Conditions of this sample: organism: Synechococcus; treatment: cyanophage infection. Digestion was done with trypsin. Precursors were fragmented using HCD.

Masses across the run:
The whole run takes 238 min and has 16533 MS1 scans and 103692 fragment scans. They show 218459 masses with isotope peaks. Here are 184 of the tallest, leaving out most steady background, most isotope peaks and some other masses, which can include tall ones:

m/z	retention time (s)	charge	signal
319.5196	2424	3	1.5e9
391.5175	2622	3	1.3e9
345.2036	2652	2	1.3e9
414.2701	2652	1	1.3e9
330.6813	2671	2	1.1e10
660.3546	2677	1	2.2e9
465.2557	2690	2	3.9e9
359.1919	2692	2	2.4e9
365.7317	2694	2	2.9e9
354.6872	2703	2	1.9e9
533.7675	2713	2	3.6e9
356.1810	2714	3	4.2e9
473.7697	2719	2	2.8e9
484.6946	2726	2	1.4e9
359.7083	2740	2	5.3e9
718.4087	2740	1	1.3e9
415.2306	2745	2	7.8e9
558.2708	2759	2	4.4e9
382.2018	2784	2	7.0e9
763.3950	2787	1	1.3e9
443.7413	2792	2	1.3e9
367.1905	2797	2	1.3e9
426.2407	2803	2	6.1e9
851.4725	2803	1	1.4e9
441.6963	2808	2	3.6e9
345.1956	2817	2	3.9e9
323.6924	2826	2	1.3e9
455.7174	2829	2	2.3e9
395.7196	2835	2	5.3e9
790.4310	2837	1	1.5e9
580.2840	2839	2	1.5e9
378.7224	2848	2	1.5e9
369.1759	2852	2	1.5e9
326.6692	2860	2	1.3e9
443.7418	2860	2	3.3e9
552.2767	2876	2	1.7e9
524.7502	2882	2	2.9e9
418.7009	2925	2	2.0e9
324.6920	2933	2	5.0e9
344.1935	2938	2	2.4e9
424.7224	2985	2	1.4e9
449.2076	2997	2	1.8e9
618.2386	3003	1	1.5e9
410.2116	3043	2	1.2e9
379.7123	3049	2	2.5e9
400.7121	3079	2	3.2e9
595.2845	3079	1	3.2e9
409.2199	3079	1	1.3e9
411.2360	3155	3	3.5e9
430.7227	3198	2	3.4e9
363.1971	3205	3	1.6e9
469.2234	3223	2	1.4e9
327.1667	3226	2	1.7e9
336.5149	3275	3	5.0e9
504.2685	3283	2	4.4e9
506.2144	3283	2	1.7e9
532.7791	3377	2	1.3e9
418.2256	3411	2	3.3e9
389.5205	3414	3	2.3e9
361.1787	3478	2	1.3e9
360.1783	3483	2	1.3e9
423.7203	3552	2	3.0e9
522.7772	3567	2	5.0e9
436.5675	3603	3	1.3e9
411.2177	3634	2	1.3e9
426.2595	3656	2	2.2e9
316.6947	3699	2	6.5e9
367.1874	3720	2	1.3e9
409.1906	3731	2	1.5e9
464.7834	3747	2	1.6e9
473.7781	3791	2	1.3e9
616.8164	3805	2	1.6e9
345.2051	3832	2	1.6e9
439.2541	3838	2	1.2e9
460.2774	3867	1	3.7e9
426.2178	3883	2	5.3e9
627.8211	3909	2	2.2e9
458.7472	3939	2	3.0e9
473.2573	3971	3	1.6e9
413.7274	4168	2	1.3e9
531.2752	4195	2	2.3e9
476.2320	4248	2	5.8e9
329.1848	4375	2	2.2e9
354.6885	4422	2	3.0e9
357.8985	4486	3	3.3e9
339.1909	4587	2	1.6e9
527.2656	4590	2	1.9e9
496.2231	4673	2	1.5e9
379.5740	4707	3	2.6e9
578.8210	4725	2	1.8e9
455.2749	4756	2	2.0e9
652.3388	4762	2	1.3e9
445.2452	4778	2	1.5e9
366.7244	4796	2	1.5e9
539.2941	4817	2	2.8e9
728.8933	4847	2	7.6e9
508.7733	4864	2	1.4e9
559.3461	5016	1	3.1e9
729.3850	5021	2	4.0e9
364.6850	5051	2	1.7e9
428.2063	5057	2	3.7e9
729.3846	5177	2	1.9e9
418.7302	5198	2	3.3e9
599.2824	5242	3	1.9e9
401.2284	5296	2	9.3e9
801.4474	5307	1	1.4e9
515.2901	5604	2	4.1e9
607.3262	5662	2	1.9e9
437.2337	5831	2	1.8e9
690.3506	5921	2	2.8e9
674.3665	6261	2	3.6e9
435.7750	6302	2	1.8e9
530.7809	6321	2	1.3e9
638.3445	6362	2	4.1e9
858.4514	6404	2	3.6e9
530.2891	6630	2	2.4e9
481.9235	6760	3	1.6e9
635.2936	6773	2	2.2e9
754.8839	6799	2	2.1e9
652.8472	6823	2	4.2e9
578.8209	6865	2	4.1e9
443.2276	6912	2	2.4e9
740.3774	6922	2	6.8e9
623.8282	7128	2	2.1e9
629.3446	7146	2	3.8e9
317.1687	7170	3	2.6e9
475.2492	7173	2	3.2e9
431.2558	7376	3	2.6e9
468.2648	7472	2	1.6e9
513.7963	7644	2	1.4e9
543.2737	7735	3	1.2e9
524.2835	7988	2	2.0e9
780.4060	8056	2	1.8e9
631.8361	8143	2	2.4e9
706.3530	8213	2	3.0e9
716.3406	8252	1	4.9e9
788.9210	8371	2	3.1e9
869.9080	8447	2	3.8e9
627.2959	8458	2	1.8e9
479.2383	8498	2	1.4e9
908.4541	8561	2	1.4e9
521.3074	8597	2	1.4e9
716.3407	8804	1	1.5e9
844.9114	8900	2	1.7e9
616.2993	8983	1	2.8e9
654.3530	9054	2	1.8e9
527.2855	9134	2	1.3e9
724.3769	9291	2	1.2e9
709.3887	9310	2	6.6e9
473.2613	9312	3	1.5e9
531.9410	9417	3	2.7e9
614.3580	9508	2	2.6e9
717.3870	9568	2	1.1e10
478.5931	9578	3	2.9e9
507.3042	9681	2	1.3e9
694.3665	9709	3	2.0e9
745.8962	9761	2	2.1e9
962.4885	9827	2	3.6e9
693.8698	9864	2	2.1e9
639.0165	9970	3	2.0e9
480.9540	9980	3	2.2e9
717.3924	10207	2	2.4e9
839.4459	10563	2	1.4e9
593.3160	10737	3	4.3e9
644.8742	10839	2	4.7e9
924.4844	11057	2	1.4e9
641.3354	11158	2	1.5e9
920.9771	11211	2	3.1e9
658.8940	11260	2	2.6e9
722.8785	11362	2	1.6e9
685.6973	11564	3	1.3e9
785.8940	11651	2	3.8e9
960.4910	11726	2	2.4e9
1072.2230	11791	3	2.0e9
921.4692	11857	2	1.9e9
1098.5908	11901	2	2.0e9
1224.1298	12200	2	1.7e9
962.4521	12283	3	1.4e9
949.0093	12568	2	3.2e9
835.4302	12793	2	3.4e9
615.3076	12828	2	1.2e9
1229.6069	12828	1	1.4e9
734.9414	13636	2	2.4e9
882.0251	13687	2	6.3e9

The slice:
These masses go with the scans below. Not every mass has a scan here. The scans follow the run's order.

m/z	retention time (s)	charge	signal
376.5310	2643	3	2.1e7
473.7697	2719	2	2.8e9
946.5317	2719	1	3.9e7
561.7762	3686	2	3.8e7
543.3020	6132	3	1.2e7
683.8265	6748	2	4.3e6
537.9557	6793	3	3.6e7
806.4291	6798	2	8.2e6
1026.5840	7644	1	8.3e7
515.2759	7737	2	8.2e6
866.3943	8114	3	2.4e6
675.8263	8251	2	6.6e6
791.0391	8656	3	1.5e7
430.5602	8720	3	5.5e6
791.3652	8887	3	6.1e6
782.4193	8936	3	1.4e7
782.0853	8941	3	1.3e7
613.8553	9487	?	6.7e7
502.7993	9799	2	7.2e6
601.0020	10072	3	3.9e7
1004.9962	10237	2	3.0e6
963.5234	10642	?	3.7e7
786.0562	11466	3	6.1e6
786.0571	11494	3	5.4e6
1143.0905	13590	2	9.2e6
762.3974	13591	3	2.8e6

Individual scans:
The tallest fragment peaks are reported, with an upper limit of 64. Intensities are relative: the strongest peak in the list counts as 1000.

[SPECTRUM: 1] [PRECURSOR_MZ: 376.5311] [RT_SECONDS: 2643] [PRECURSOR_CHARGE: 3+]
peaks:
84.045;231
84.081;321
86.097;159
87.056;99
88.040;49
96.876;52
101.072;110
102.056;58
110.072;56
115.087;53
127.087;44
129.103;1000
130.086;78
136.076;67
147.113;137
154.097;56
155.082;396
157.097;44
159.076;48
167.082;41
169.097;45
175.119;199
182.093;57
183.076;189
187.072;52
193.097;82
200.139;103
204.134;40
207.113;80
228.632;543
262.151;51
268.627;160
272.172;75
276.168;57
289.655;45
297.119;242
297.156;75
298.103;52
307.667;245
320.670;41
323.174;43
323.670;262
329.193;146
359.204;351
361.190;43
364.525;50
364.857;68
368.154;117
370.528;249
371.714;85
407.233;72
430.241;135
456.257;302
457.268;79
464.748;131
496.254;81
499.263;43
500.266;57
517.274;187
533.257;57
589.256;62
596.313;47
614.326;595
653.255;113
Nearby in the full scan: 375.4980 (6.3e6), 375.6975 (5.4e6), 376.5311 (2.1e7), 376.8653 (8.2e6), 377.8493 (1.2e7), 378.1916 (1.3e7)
Assignment: QADAKPSTGPR
Conf.: 99%
Lower-ranked matches: nothing close
Assigned peaks:
y1 +R: 175.119
y2 +P: 272.172
y3 +G: 329.193
y4 +T: 430.241
y5 +S: 517.274
y6 +P: 614.326
y6(2+): 307.667
y7(2+) +K: 371.714
y8(2+) +A: 407.233
y9(2+) +D: 464.748
y10(2+) +A: 500.266
y4-NH3(2+): 207.113
y5-H2O: 499.263
y6-H2O: 596.313
b2-H2O: 182.093
b2-NH3: 183.076
b3-H2O: 297.119
b3-NH3: 298.103
b4-H2O: 368.154
b5-H2O: 496.254
b6-H2O(2+): 297.156
a1: 101.072
p-H2O(3+): 370.528
Q-NH3 immonium: 84.045
K-NH3 immonium: 84.081
D immonium: 88.040

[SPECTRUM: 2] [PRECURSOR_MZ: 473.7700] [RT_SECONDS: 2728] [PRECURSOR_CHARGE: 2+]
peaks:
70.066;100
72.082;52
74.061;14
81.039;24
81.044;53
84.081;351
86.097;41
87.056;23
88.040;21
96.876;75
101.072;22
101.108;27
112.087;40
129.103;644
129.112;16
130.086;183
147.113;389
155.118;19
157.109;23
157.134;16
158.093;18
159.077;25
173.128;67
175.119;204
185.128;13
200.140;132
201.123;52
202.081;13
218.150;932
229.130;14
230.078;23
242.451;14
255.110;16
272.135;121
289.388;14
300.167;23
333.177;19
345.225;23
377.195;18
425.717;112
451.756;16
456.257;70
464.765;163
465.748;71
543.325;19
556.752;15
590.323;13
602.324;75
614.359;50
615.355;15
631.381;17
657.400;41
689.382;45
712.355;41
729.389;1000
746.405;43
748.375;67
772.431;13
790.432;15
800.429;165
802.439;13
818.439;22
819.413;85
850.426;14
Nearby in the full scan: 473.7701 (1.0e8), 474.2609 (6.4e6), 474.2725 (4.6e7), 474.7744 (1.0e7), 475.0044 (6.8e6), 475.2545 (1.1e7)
Assignment: RTVVSADAK
Conf.: 99%
Lower-ranked matches: nothing close
Assigned peaks:
y1 +K: 147.113
y2 +A: 218.150
y3 +D: 333.177
y7: 689.382
y8 +T: 790.432
b5: 543.325
b6 +A: 614.359
b7 +D: 729.389
b8 +A: 800.429
y1-H2O: 129.103
y1-NH3: 130.086
y2-H2O: 200.140
y2-NH3: 201.123
a1: 129.112
a8: 772.431
p-H2O(2+): 464.765
internal SA: 159.077
V immonium: 72.082
T immonium: 74.061
K-NH3 immonium: 84.081
D immonium: 88.040
K immonium: 101.108
R-NH3 immonium: 112.087

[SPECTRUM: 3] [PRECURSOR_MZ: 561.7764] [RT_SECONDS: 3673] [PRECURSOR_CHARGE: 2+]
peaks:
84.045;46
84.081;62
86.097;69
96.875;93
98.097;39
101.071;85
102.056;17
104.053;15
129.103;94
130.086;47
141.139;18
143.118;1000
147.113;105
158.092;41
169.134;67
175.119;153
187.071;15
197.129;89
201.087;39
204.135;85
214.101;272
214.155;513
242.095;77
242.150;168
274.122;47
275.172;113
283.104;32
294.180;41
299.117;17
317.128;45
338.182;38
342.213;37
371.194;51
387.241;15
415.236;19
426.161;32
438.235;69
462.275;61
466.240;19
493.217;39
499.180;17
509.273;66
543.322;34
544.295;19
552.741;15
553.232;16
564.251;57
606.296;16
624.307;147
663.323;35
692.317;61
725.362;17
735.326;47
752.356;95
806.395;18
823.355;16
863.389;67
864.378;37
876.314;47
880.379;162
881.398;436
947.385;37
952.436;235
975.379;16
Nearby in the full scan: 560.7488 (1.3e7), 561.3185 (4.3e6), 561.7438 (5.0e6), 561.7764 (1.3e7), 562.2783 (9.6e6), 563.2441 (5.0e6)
Assignment: (cam)-LAEQDAYAGK
Conf.: 80%
Lower-ranked matches: anything else - 20%
Assigned peaks:
y1 +K: 147.113
y2 +G: 204.135
y3 +A: 275.172
y4 +Y: 438.235
y5 +A: 509.273
y6 +D: 624.307
y7 +Q: 752.356
y8 +E: 881.398
y9 +A: 952.436
b2 +(cam)-LA: 242.150
b3 +E: 371.194
y1-H2O: 129.103
y1-NH3: 130.086
y6-H2O: 606.296
y7-NH3: 735.326
y8-H2O: 863.389
y8-NH3: 864.378
a1: 143.118
a2: 214.155
internal DA: 187.071
internal AE: 201.087
E-H2O immonium: 84.045
K-NH3 immonium: 84.081
L/I immonium: 86.097
Q immonium: 101.071
E immonium: 102.056

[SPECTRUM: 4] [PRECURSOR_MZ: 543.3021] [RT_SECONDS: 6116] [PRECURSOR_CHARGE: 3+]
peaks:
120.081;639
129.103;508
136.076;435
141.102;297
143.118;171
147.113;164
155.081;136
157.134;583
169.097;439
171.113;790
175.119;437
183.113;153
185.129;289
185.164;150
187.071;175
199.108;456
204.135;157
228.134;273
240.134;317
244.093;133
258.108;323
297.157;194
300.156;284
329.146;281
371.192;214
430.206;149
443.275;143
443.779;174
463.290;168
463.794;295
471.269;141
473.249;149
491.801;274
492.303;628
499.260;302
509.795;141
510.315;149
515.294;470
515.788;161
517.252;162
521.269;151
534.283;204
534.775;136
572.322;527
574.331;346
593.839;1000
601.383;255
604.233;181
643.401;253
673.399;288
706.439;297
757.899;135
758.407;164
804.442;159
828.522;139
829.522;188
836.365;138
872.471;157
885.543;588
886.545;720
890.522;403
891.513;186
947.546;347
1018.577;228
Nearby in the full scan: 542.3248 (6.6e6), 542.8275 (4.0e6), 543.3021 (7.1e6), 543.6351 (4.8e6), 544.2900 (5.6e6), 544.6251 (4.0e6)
Assignment: ALDAAPAAGPSPVVVHR
Conf.: 99%
Lower-ranked matches: nothing close
Assigned peaks:
y1 +R: 175.119
y4 +VVH: 510.315
y6 +PV: 706.439
y8 +PS: 890.522
y9 +G: 947.546
y10 +A: 1018.577
y10(2+): 509.795
y12(2+) +PA: 593.839
b2 +AL: 185.129
b3 +D: 300.156
b4 +A: 371.192
y4-H2O: 492.303
b6-H2O: 521.269
a2: 157.134
internal AAP: 240.134
internal DAA: 258.108
internal PAAG: 297.157

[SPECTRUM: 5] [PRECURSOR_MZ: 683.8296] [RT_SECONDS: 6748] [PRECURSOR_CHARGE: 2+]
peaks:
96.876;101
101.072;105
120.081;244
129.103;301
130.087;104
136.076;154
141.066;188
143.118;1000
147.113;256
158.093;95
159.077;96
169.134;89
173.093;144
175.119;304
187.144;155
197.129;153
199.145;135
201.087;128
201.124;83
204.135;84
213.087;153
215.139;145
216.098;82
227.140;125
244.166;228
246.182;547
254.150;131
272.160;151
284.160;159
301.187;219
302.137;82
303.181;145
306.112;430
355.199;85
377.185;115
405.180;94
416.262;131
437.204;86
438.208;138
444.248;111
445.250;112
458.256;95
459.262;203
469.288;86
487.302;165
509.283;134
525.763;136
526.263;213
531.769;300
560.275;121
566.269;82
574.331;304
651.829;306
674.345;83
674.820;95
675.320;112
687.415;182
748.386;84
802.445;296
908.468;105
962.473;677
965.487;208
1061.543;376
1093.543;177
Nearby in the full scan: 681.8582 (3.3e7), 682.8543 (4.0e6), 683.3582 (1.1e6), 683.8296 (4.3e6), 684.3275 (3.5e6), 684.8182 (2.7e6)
Assignment: TGM(ox)VC(cam)DLSALQR
Conf.: 99%
Lower-ranked matches: nothing close
Assigned peaks:
y1 +R: 175.119
y2 +Q: 303.181
y3 +L: 416.262
y4 +A: 487.302
y5 +S: 574.331
y6 +L: 687.415
y7 +D: 802.445
y8 +C(cam): 962.473
y9 +V: 1061.543
b2 +TG: 159.077
b3 +M(ox): 306.112
b4 +V: 405.180
y1-NH3: 158.093
y4-H2O: 469.288
b2-H2O: 141.066
a4: 377.185
p-CH4SO(2+): 651.829
p-H2O(2+): 674.820
p-NH3(2+): 675.320
internal LSA-H2O: 254.150
internal LSA: 272.160
Q immonium: 101.072

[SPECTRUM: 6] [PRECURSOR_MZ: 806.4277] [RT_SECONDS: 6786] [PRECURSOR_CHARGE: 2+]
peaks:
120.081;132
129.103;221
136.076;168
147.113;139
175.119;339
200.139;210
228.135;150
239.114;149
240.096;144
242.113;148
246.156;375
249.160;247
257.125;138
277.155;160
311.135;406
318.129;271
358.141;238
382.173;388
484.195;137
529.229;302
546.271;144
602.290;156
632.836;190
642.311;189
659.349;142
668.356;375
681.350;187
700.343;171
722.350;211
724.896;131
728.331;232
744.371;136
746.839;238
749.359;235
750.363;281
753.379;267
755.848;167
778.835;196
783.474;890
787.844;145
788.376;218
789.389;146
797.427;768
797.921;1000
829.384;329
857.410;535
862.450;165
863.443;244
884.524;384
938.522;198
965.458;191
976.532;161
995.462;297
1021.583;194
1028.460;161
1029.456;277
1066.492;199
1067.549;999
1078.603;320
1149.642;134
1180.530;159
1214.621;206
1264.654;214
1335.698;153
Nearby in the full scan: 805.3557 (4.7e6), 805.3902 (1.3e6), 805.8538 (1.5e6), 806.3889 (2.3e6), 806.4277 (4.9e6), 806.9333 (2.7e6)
Assignment: YLADAGHTPIVVEAR
Conf.: 99%
Lower-ranked matches: nothing close
Assigned peaks:
y1 +R: 175.119
y2 +A: 246.156
y7: 783.474
y8 +T: 884.524
y9 +H: 1021.583
y10 +G: 1078.603
y11 +A: 1149.642
y12 +D: 1264.654
y12(2+): 632.836
y13 +A: 1335.698
y13(2+): 668.356
y14(2+) +L: 724.896
b2 +YL: 277.155
b7: 728.331
b8 +T: 829.384
y13-H2O(2+): 659.349
a2: 249.160
a7: 700.343
p-H2O(2+): 797.427
p-NH3(2+): 797.921
internal HT: 239.114
Y immonium: 136.076
Probable co-eluting peptide: QQAAFPLPDQQQNK, 2+, precursor 806.91. Ions: y1 147.113, b2 257.125, b5 546.271, y7 857.410, y9 1067.549, y10 1214.621

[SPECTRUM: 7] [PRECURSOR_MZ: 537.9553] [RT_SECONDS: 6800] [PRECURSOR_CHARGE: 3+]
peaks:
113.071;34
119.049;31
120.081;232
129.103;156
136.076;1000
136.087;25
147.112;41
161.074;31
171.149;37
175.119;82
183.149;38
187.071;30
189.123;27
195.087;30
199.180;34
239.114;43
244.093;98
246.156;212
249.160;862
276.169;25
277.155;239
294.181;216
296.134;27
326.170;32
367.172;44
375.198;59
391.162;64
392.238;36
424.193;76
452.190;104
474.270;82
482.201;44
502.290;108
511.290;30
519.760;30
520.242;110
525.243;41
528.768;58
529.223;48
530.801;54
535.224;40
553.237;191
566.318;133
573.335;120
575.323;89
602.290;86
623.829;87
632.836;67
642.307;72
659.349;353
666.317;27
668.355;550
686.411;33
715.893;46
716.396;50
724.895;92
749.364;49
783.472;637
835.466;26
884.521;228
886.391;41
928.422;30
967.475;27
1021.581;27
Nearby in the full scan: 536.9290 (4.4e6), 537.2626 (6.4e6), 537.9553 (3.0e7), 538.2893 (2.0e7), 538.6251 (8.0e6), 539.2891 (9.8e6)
The same neutral mass as scan 6, in a different charge state and at about the same time. Recurring here: scan 6's y1, y2, y7, y8, y9, y12(2+), y13(2+) and y14(2+).
Assignment: YLADAGHTPIVVEAR
Conf.: 99%
Lower-ranked matches: nothing close
Assigned peaks:
y1 +R: 175.119
y2 +A: 246.156
y3 +E: 375.198
y4 +V: 474.270
y5 +V: 573.335
y7 +PI: 783.472
y7(2+): 392.238
y8 +T: 884.521
y9 +H: 1021.581
y9(2+): 511.290
y11(2+) +AG: 575.323
y12(2+) +D: 632.836
y13(2+) +A: 668.355
y14(2+) +L: 724.895
b2 +YL: 277.155
y9-H2O(2+): 502.290
y10-H2O(2+): 530.801
y11-H2O(2+): 566.318
y12-H2O(2+): 623.829
y13-H2O(2+): 659.349
y14-H2O(2+): 715.893
a2: 249.160
internal AD: 187.071
internal GH: 195.087
internal HT: 239.114
internal DAG: 244.093
internal GHT: 296.134
internal AGHT: 367.172
Y immonium: 136.076
y14-H2O(2+) 13C: 716.396

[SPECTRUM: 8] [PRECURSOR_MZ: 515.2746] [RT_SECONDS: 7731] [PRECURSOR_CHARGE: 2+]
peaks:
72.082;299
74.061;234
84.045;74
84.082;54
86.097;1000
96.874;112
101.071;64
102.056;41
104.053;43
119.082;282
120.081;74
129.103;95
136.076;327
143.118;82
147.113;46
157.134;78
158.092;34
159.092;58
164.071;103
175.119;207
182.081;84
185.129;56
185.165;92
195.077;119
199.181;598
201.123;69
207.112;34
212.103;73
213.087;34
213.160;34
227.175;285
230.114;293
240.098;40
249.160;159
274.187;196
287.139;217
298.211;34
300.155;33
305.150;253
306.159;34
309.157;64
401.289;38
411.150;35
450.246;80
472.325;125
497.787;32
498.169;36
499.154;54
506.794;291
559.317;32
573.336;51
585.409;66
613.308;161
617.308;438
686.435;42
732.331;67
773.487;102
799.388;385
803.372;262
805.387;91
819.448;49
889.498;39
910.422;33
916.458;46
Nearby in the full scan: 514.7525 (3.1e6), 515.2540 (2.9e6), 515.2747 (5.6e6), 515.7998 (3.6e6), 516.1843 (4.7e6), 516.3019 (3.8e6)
Assignment: LLADPMDVR
Conf.: 99%
Lower-ranked matches: nothing close
Assigned peaks:
y1 +R: 175.119
y2 +V: 274.187
y5 +PMD: 617.308
y5(2+): 309.157
y6 +D: 732.331
y7 +A: 803.372
y8 +L: 916.458
b2 +LL: 227.175
b3 +A: 298.211
y1-NH3: 158.092
y5-H2O(2+): 300.155
a2: 199.181
internal LA-CO: 157.134
internal LA: 185.129
internal DP: 213.087
V immonium: 72.082
L/I immonium: 86.097
M immonium: 104.053

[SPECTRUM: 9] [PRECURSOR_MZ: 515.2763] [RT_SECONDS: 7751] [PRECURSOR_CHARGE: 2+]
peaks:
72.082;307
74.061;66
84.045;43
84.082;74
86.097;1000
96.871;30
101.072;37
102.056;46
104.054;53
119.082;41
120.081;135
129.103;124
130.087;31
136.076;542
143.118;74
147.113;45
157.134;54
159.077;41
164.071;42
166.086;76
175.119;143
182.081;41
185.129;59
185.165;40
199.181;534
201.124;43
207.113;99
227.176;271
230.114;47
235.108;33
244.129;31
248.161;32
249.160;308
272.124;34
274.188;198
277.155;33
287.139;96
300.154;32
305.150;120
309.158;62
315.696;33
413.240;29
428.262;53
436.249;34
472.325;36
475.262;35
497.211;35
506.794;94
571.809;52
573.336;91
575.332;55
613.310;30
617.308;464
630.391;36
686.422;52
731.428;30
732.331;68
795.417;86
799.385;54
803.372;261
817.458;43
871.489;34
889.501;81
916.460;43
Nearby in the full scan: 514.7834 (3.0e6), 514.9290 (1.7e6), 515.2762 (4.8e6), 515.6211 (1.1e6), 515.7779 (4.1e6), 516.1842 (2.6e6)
The same precursor as scan 8 and at about the same time. The peaks in common include that scan's b2, y1, y2, y5, y5(2+), y6, y7 and y8.
Assignment: LLADPMDVR
Conf.: 99%
Lower-ranked matches: nothing close
Assigned peaks:
y1 +R: 175.119
y2 +V: 274.188
y5 +PMD: 617.308
y5(2+): 309.158
y6 +D: 732.331
y7 +A: 803.372
y8 +L: 916.460
b2 +LL: 227.176
b4 +AD: 413.240
y5-H2O(2+): 300.154
a2: 199.181
internal LA-CO: 157.134
internal LA: 185.129
V immonium: 72.082
L/I immonium: 86.097
M immonium: 104.054

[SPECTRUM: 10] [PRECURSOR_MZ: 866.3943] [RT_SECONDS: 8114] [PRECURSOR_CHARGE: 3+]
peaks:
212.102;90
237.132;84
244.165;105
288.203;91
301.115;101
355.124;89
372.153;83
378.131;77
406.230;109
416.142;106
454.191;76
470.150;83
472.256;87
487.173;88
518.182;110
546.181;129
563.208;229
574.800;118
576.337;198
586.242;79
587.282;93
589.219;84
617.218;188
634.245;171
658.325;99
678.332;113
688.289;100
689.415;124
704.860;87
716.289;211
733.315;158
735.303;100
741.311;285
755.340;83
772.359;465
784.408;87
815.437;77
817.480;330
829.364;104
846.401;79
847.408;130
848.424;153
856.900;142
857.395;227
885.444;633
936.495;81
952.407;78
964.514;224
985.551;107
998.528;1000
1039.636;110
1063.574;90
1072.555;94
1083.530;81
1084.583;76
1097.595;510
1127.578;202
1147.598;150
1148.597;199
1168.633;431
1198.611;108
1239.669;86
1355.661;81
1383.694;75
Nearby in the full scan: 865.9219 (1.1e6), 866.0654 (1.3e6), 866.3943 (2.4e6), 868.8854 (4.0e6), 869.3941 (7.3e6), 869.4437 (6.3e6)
Assignment: VHWTGC(cam)PNTC(cam)GQAYM(ox)GAIGLTGTK as its M+1 isotope
Conf.: 95%
Lower-ranked matches: nothing close
Assigned peaks:
y4: 406.230
y6 +GL: 576.337
y7 +I: 689.415
y9 +GA: 817.480
y10 +M(ox): 964.514
y11 +Y: 1127.578
y12 +A: 1198.611
y14 +GQ: 1383.694
y15(2+) +C(cam): 772.359
b2 +VH: 237.132
b6: 741.311
b8 +PN: 952.407
b13(2+): 735.303
y11-CH4SO: 1063.574

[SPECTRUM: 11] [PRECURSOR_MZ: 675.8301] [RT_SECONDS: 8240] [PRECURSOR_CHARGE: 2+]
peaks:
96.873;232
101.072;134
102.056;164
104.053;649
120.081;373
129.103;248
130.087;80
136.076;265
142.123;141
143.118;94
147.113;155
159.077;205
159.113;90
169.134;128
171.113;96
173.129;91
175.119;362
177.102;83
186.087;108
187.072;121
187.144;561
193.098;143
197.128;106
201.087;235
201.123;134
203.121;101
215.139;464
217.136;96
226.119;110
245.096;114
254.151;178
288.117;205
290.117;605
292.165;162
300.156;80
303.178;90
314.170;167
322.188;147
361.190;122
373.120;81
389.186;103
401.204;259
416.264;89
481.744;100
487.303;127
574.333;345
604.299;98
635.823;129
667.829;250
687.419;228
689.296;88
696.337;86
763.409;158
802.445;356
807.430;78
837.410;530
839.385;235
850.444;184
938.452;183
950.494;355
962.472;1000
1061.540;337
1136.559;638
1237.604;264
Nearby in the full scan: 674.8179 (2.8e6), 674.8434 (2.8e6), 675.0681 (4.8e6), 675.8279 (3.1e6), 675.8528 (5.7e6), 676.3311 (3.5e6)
Compared with scan 5, the neutral mass is about 16.00 Da lighter. Shared peaks include that scan's y2, y3, y4, y5, y6, y7, y8 and y9. Moved by the same mass: scan 5's b3 to 290.117, b4 to 389.186.
Assignment: TGMVC(cam)DLSALQR
Conf.: 99%
Lower-ranked matches: nothing close
Assigned peaks:
y1 +R: 175.119
y2 +Q: 303.178
y3 +L: 416.264
y4 +A: 487.303
y5 +S: 574.333
y6 +L: 687.419
y7 +D: 802.445
y8 +C(cam): 962.472
y8(2+): 481.744
y9 +V: 1061.540
b2 +TG: 159.077
b3 +M: 290.117
b4 +V: 389.186
a4: 361.190
Q immonium: 101.072
M immonium: 104.053

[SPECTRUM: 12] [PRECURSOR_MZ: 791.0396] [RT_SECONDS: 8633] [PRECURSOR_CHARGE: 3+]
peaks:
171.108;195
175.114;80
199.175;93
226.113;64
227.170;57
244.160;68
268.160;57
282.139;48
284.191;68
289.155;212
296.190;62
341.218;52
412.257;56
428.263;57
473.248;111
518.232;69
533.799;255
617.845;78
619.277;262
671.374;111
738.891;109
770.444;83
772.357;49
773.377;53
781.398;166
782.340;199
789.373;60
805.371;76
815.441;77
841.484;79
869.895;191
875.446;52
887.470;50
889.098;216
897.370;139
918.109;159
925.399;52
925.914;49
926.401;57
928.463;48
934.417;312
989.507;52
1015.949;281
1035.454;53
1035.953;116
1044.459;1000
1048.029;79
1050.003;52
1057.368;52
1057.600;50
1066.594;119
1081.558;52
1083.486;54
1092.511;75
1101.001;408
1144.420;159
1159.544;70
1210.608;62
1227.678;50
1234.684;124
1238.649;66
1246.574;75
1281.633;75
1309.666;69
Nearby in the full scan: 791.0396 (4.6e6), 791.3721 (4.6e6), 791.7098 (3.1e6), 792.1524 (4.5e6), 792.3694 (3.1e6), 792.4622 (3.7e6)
Assignment: GILGYEERPLVSC(cam)DYTNDNR
Conf.: 99%
Lower-ranked matches: nothing close
Assigned peaks:
y4: 518.232
y5 +T: 619.277
y6 +Y: 782.340
y7 +D: 897.370
y9 +SC(cam): 1144.420
y13(2+): 805.371
y14(2+) +E: 869.895
y15(2+) +E: 934.417
y16(2+) +Y: 1015.949
y17(2+) +G: 1044.459
y18(2+) +L: 1101.001
b4: 341.218
b11: 1227.678
y15-H2O(2+): 925.399
y15-NH3(2+): 925.914
y17-H2O(2+): 1035.454
y17-NH3(2+): 1035.953

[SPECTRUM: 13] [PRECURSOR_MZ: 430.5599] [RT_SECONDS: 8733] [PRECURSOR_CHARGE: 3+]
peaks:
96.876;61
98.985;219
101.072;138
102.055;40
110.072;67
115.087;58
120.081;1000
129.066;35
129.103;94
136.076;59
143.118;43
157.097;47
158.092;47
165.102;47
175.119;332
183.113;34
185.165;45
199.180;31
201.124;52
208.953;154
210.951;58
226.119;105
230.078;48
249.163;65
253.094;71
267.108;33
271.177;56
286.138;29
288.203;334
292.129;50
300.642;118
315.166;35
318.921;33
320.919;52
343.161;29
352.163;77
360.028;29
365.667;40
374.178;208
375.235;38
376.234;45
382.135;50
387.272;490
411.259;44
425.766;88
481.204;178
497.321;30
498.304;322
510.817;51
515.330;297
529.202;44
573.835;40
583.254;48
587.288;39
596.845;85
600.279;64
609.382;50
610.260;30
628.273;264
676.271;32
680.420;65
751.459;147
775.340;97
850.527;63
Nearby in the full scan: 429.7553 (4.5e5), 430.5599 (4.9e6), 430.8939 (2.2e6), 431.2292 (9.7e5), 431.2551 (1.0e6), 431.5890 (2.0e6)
Assignment: VDHEFFQVLR
Conf.: 99%
Lower-ranked matches: nothing close
Assigned peaks:
y1 +R: 175.119
y2 +L: 288.203
y3 +V: 387.272
y4 +Q: 515.330
b3 +VDH: 352.163
b4 +E: 481.204
b5 +F: 628.273
b6 +F: 775.340
y1-NH3: 158.092
y2-NH3: 271.177
y4-H2O: 497.321
y4-NH3: 498.304
y9-NH3(2+): 587.288
b5-H2O: 610.260
a5: 600.279
internal DH: 253.094
internal HE: 267.108
internal DHE: 382.135
internal DHEF: 529.202
Q immonium: 101.072
E immonium: 102.055
H immonium: 110.072
F immonium: 120.081

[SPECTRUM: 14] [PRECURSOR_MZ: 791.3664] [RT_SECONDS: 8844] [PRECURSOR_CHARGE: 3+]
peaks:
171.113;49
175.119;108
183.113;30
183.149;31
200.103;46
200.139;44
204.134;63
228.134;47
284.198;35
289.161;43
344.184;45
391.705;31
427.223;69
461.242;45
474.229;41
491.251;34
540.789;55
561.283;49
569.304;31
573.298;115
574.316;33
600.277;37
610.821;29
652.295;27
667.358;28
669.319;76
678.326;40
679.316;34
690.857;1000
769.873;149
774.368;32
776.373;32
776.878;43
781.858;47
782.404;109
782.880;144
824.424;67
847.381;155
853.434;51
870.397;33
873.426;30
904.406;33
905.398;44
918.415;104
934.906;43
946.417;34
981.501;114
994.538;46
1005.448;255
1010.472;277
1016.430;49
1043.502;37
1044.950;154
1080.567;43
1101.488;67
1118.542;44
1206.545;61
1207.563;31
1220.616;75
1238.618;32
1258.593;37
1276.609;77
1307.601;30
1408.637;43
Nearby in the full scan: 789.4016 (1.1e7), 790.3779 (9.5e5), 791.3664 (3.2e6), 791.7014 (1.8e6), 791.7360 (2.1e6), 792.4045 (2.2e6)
Compared with scan 12, the neutral mass is about 0.98 Da heavier. Moved by the same mass, divided by the ion's charge: scan 12's y15(2+) to 934.906, y16(2+) to 1016.430, y17(2+) to 1044.950, y18(2+) to 1101.488.
Assignment: GILGYEERPLVSC(cam)DYTN(deam)DNR
Conf.: 70%
Lower-ranked matches: anything else - 30%
Assigned peaks:
y1 +R: 175.119
y2 +N: 289.161
y15(2+): 934.906
y16(2+) +Y: 1016.430
y17(2+) +G: 1044.950
y18(2+) +L: 1101.488
b2 +GI: 171.113
b3 +L: 284.198

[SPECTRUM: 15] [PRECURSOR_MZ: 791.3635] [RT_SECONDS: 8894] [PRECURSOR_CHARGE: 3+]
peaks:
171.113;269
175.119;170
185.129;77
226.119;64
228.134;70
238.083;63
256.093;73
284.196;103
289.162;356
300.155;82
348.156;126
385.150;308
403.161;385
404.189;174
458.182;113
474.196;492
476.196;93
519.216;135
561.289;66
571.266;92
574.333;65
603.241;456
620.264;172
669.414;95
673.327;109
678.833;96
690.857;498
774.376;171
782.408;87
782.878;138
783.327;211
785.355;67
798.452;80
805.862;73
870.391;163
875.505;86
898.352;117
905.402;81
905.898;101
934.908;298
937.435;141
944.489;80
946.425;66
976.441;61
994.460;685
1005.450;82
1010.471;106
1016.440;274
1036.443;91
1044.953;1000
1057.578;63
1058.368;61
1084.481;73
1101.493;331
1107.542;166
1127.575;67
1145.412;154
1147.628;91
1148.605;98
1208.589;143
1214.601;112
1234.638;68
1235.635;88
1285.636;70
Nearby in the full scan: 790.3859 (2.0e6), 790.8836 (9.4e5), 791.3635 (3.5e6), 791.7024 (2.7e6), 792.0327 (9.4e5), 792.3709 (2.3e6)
Relative to scan 12, the neutral mass is about 0.97 Da heavier. Shifted by that mass: scan 12's y4 to 519.216, y5 to 620.264, y6 to 783.327, y7 to 898.352, y9 to 1145.412.
Assignment: GILGYEERPLVSC(cam)DYTN(deam)DNR
Conf.: 99%
Lower-ranked matches: nothing close
Assigned peaks:
y1 +R: 175.119
y2 +N: 289.162
y3 +D: 404.189
y4 +N(deam): 519.216
y5 +T: 620.264
y6 +Y: 783.327
y7 +D: 898.352
y9 +SC(cam): 1145.412
y13(2+): 805.862
y14(2+) +E: 870.391
y15(2+) +E: 934.908
y16(2+) +Y: 1016.440
y17(2+) +G: 1044.953
y18(2+) +L: 1101.493
b2 +GI: 171.113
b3 +L: 284.196
y5-NH3: 603.241
y17-NH3(2+): 1036.443
b17-NH3(2+): 976.441
p-H2O(3+): 785.355

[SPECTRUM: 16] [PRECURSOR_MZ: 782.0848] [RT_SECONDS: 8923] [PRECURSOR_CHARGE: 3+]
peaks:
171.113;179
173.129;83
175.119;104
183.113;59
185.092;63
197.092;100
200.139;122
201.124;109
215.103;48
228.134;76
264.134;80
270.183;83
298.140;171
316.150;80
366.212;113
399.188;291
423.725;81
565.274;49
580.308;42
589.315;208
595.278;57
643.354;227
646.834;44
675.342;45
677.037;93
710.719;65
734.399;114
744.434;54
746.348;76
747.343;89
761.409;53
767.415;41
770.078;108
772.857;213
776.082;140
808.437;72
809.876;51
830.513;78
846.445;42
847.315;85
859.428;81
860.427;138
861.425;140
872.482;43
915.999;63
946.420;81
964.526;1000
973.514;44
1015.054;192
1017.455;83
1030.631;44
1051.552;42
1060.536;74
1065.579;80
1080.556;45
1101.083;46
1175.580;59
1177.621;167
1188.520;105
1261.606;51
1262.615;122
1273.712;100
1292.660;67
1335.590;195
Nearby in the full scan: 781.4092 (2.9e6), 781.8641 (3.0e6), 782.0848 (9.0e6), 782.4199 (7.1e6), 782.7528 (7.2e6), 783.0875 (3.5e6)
Assignment: (ac)-TATTPSKETILVVDDEASIRR
Conf.: 99%
Lower-ranked matches: nothing close
Assigned peaks:
y1 +R: 175.119
y6(2+): 366.212
y7 +D: 846.445
y7(2+): 423.725
y9 +VD: 1060.536
y10(2+) +V: 580.308
y14(2+): 808.437
y15(2+) +K: 872.482
y16(2+) +S: 915.999
y17(2+) +P: 964.526
y18(2+) +T: 1015.054
y18(3+): 677.037
y19(2+) +T: 1065.579
y19(3+): 710.719
y20(2+) +A: 1101.083
y20(3+): 734.399
b2 +(ac)-TA: 215.103
b3 +T: 316.150
b2-H2O: 197.092
b3-H2O: 298.140
b4-H2O: 399.188
p-H2O(3+): 776.082
internal SI-CO: 173.129
internal SI-H2O: 183.113
internal PS: 185.092
internal SI: 201.124

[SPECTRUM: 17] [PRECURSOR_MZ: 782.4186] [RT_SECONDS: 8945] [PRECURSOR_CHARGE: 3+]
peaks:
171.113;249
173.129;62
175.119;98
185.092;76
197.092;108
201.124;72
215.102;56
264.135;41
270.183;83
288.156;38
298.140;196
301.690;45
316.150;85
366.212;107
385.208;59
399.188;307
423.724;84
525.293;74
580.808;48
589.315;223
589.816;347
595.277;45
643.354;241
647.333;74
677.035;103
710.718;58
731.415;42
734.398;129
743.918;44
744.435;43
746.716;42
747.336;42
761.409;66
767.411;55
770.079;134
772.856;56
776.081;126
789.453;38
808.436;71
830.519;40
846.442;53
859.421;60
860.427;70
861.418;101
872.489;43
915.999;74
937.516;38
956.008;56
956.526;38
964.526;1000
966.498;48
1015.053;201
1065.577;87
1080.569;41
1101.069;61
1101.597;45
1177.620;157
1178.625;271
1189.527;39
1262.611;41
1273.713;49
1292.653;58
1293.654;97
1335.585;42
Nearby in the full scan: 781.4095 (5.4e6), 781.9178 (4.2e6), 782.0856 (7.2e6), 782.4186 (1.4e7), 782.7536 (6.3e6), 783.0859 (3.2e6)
Relative to scan 16, this peptide measures about 1.00 Da heavier. Shared peaks include scan 16's y15(2+), y16(2+), y17(2+), y18(2+), y18(3+), y19(2+), y19(3+) and y20(3+).
Assignment: (carb)-TATTPSKETILVVDDEASIRR
Conf.: 80%
Lower-ranked matches: anything else - 20%
Assigned peaks:
y1 +R: 175.119
y5(2+): 301.690
y6 +E: 731.415
y6(2+): 366.212
y7 +D: 846.442
y7(2+): 423.724
y13(2+): 743.918
y14(2+) +E: 808.436
y15(2+) +K: 872.489
y16(2+) +S: 915.999
y17(2+) +P: 964.526
y18(2+) +T: 1015.053
y18(3+): 677.035
y19(2+) +T: 1065.577
y19(3+): 710.718
y20(3+) +A: 734.398
b8: 859.421
b12(2+): 643.354
y17-NH3(2+): 956.008

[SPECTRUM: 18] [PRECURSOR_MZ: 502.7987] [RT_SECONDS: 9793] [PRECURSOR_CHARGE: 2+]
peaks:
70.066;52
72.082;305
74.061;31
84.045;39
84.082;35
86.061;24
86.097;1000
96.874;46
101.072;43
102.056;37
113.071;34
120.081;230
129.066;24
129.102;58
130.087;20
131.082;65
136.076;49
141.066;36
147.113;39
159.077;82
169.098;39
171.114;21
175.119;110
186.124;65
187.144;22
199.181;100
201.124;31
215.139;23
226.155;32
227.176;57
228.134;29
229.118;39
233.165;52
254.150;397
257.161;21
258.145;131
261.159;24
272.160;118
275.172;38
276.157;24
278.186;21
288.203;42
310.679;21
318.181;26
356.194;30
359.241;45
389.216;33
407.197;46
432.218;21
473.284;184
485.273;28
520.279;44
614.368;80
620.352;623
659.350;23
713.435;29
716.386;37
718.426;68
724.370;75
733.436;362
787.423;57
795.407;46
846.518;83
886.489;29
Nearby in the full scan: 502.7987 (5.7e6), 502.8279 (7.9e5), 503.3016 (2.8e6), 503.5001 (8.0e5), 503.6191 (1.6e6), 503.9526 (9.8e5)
Assignment: GTLLFNALR
Conf.: 99%
Lower-ranked matches: nothing close
Assigned peaks:
y1 +R: 175.119
y2 +L: 288.203
y3 +A: 359.241
y4 +N: 473.284
y5 +F: 620.352
y5(2+): 310.679
y6 +L: 733.436
y7 +L: 846.518
b2 +GT: 159.077
b3 +L: 272.160
b2-H2O: 141.066
b3-H2O: 254.150
a2: 131.082
internal TL-CO: 187.144
internal LL-CO: 199.181
internal TL: 215.139
internal LL: 227.176
internal LF-CO: 233.165
internal LF: 261.159
T immonium: 74.061
L/I immonium: 86.097
F immonium: 120.081

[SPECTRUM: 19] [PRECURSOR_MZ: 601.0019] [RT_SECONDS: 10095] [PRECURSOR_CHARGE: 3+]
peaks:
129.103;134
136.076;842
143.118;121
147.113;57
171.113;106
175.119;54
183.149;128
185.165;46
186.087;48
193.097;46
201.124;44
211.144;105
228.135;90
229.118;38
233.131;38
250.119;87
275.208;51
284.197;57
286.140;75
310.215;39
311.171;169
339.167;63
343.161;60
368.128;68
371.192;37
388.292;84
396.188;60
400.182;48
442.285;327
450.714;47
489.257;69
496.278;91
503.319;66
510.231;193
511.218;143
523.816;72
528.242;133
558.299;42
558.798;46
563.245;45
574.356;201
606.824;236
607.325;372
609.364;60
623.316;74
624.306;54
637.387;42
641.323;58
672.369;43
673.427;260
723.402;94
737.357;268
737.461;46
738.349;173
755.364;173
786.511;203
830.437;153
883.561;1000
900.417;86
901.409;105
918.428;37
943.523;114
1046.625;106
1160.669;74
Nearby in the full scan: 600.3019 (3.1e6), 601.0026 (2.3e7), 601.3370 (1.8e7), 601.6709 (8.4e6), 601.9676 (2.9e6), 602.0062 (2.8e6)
Assignment: QGGLGDINYPLVADLKK
Conf.: 99%
Lower-ranked matches: nothing close
Assigned peaks:
y1 +K: 147.113
y2 +K: 275.208
y3 +L: 388.292
y4 +D: 503.319
y5 +A: 574.356
y6 +V: 673.427
y7 +L: 786.511
y8 +P: 883.561
y8(2+): 442.285
y9 +Y: 1046.625
y9(2+): 523.816
y10 +N: 1160.669
y13(2+) +GDI: 723.402
b2 +QG: 186.087
b6: 528.242
b7 +I: 641.323
b8 +N: 755.364
b9 +Y: 918.428
y1-H2O: 129.103
b4-NH3: 339.167
b5-NH3: 396.188
b6-H2O: 510.231
b6-NH3: 511.218
b7-H2O: 623.316
b7-NH3: 624.306
b8-H2O: 737.357
b8-NH3: 738.349
b9-H2O: 900.417
b9-NH3: 901.409
internal GL-CO: 143.118
internal GL: 171.113
internal PL-CO: 183.149
internal DI-CO: 201.124
internal PL: 211.144
internal IN: 228.135
internal DI: 229.118
internal LVA: 284.197
internal LGD: 286.140
internal PLV: 310.215
internal DIN: 343.161
internal GDIN: 400.182
internal PLVAD: 496.278
internal PLVADL: 609.364
Y immonium: 136.076

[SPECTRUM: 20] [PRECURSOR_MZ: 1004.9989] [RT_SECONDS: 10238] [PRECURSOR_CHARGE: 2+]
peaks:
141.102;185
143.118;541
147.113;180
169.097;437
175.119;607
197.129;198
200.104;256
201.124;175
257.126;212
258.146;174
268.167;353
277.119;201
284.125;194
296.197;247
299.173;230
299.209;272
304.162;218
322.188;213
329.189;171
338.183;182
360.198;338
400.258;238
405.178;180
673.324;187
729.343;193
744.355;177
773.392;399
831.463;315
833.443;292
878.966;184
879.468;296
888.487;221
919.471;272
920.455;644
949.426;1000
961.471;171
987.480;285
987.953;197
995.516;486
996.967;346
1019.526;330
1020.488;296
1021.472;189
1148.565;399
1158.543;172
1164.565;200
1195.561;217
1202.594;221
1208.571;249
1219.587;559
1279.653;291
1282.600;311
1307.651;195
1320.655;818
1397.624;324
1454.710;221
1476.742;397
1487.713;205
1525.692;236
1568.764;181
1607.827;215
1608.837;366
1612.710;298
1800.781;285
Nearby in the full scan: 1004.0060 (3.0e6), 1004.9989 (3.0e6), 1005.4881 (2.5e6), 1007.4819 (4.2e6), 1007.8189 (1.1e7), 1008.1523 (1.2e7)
Assignment: FEQQGVTAEVFGGALDGQR
Conf.: 90%
Lower-ranked matches: nothing close
Assigned peaks:
y1 +R: 175.119
y3 +GQ: 360.198
y8: 773.392
y9 +F: 920.455
y10 +V: 1019.526
y11 +E: 1148.565
y12 +A: 1219.587
y13 +T: 1320.655
y15 +GV: 1476.742
b2 +FE: 277.119
b3 +Q: 405.178
y12-NH3: 1202.594
internal GVT: 258.146
internal GGAL: 299.173

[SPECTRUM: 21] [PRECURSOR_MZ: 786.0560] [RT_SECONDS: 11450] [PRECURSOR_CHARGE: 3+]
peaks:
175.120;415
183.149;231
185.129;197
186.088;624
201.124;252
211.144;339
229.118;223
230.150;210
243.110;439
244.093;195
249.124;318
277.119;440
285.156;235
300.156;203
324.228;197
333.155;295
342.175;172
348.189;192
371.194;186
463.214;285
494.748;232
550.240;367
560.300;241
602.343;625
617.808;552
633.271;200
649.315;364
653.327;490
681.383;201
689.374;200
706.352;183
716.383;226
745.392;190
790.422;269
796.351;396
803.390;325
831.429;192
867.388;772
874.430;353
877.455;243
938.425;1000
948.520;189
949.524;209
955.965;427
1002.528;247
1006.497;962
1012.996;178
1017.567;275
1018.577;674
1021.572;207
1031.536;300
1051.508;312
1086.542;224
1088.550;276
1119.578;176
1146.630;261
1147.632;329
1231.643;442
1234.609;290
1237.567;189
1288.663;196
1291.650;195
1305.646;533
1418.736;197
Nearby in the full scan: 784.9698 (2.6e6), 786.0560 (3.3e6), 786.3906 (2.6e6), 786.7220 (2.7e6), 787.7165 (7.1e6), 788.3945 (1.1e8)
Assignment: RGQFISTSEIDALAAM(ox)VSDSNK
Conf.: 99%
Lower-ranked matches: nothing close
Assigned peaks:
y3 +SNK: 348.189
y4 +D: 463.214
y6 +VS: 649.315
y7 +M(ox): 796.351
y8 +A: 867.388
y9 +A: 938.425
y10 +L: 1051.508
y12 +DA: 1237.567
b5: 602.343
b6 +S: 689.374
b7 +T: 790.422
b8 +S: 877.455
b9 +E: 1006.497
b10 +I: 1119.578
b10(2+): 560.300
b11 +D: 1234.609
b11(2+): 617.808
b12 +A: 1305.646
b12(2+): 653.327
b13 +L: 1418.736
b14(2+) +A: 745.392
y8-CH4SO: 803.390
y9-CH4SO: 874.430
b9-H2O(2+): 494.748
internal AL: 185.129
internal GQ: 186.088
internal IS: 201.124
internal ID: 229.118
internal IDA: 300.156
internal GQF: 333.155
internal DALA: 371.194

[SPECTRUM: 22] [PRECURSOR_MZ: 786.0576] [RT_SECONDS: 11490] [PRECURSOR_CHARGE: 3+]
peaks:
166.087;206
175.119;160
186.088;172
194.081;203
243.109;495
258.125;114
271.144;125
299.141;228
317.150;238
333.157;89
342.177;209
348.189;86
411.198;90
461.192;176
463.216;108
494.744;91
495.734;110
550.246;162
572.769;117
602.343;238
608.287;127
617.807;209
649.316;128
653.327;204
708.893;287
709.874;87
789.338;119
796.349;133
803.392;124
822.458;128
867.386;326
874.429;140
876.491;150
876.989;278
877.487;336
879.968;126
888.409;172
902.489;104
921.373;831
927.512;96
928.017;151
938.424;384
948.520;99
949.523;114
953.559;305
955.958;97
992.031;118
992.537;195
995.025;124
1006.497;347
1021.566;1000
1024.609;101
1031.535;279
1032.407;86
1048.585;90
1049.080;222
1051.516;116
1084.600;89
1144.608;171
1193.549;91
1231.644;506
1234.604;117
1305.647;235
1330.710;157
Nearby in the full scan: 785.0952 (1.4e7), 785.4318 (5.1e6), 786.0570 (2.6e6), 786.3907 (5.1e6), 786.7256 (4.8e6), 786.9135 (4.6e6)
Same precursor as scan 21. The peaks in common include scan 21's b12(2+), y3, y4, y6, y7, y8, y9 and y10.
Assignment: RGQFISTSEIDALAAM(ox)VSDSNK
Conf.: 99%
Lower-ranked matches: nothing close
Assigned peaks:
y3 +SNK: 348.189
y4 +D: 463.216
y5 +S: 550.246
y6 +V: 649.316
y7 +M(ox): 796.349
y8 +A: 867.386
y9 +A: 938.424
y10 +L: 1051.516
b5: 602.343
b9: 1006.497
b11 +ID: 1234.604
b11(2+): 617.807
b12 +A: 1305.647
b12(2+): 653.327
b13(2+) +L: 709.874
y3-NH3(2+): 166.087
y8-CH4SO: 803.392
y9-CH4SO: 874.429
b9-H2O(2+): 494.744
internal GQF: 333.157

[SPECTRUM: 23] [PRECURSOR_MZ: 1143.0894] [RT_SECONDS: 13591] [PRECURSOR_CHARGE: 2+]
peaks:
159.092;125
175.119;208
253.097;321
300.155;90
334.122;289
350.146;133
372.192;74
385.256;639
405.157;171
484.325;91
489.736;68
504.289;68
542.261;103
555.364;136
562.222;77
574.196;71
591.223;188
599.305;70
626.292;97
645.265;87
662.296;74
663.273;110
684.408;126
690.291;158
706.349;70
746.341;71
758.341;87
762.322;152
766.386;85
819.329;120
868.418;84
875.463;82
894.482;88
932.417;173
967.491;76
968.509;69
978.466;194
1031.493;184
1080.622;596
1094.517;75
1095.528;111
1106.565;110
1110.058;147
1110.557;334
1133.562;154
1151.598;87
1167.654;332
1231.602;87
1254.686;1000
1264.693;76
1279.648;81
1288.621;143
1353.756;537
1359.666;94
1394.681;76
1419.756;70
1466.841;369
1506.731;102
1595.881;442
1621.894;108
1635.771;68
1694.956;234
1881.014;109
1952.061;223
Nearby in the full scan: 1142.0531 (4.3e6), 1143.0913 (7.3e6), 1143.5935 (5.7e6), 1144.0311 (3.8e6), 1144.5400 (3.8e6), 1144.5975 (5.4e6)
Assignment: WM(ox)AGEVELVSSPWLEAVPLR
Conf.: 99%
Lower-ranked matches: nothing close
Assigned peaks:
y1 +R: 175.119
y3 +PL: 385.256
y4 +V: 484.325
y5 +A: 555.364
y6 +E: 684.408
y9 +PWL: 1080.622
y10 +S: 1167.654
y11 +S: 1254.686
y12 +V: 1353.756
y13 +L: 1466.841
y14 +E: 1595.881
y15 +V: 1694.956
y17 +GE: 1881.014
y18 +A: 1952.061
b2 +WM(ox): 334.122
b3 +A: 405.157
b5 +GE: 591.223
b6 +V: 690.291
b7 +E: 819.329
b8 +L: 932.417
b9 +V: 1031.493
b6-CH4SO: 626.292
b8-CH4SO: 868.418
b9-CH4SO: 967.491
a6: 662.296
internal EAV: 300.155
W immonium: 159.092
Probable co-eluting peptide: GGVGFAYEFAGPAVEALSMEER, 2+, precursor 1144.04. Ions: y11 1231.602, y12 1288.621, y13 1359.666, y14 1506.731, y15 1635.771

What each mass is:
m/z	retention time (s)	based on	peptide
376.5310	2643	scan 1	QADAKPSTGPR
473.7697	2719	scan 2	RTVVSADAK
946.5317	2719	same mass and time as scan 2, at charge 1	RTVVSADAK
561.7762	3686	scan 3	(cam)-LAEQDAYAGK (uncertain)
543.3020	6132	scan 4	ALDAAPAAGPSPVVVHR
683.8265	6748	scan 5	TGM(ox)VC(cam)DLSALQR
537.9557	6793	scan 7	YLADAGHTPIVVEAR
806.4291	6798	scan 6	YLADAGHTPIVVEAR
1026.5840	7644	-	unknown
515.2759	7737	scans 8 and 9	LLADPMDVR
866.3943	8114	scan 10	VHWTGC(cam)PNTC(cam)GQAYM(ox)GAIGLTGTK as its M+1 isotope
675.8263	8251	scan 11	TGMVC(cam)DLSALQR
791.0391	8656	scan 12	GILGYEERPLVSC(cam)DYTNDNR
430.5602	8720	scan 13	VDHEFFQVLR
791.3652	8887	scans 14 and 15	GILGYEERPLVSC(cam)DYTN(deam)DNR
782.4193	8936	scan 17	(carb)-TATTPSKETILVVDDEASIRR (uncertain)
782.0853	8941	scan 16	(ac)-TATTPSKETILVVDDEASIRR
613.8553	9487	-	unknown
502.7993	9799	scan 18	GTLLFNALR
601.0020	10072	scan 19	QGGLGDINYPLVADLKK
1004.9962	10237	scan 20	FEQQGVTAEVFGGALDGQR
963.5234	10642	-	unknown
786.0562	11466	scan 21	RGQFISTSEIDALAAM(ox)VSDSNK
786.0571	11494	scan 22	RGQFISTSEIDALAAM(ox)VSDSNK
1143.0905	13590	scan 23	WM(ox)AGEVELVSSPWLEAVPLR
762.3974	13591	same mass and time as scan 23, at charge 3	WM(ox)AGEVELVSSPWLEAVPLR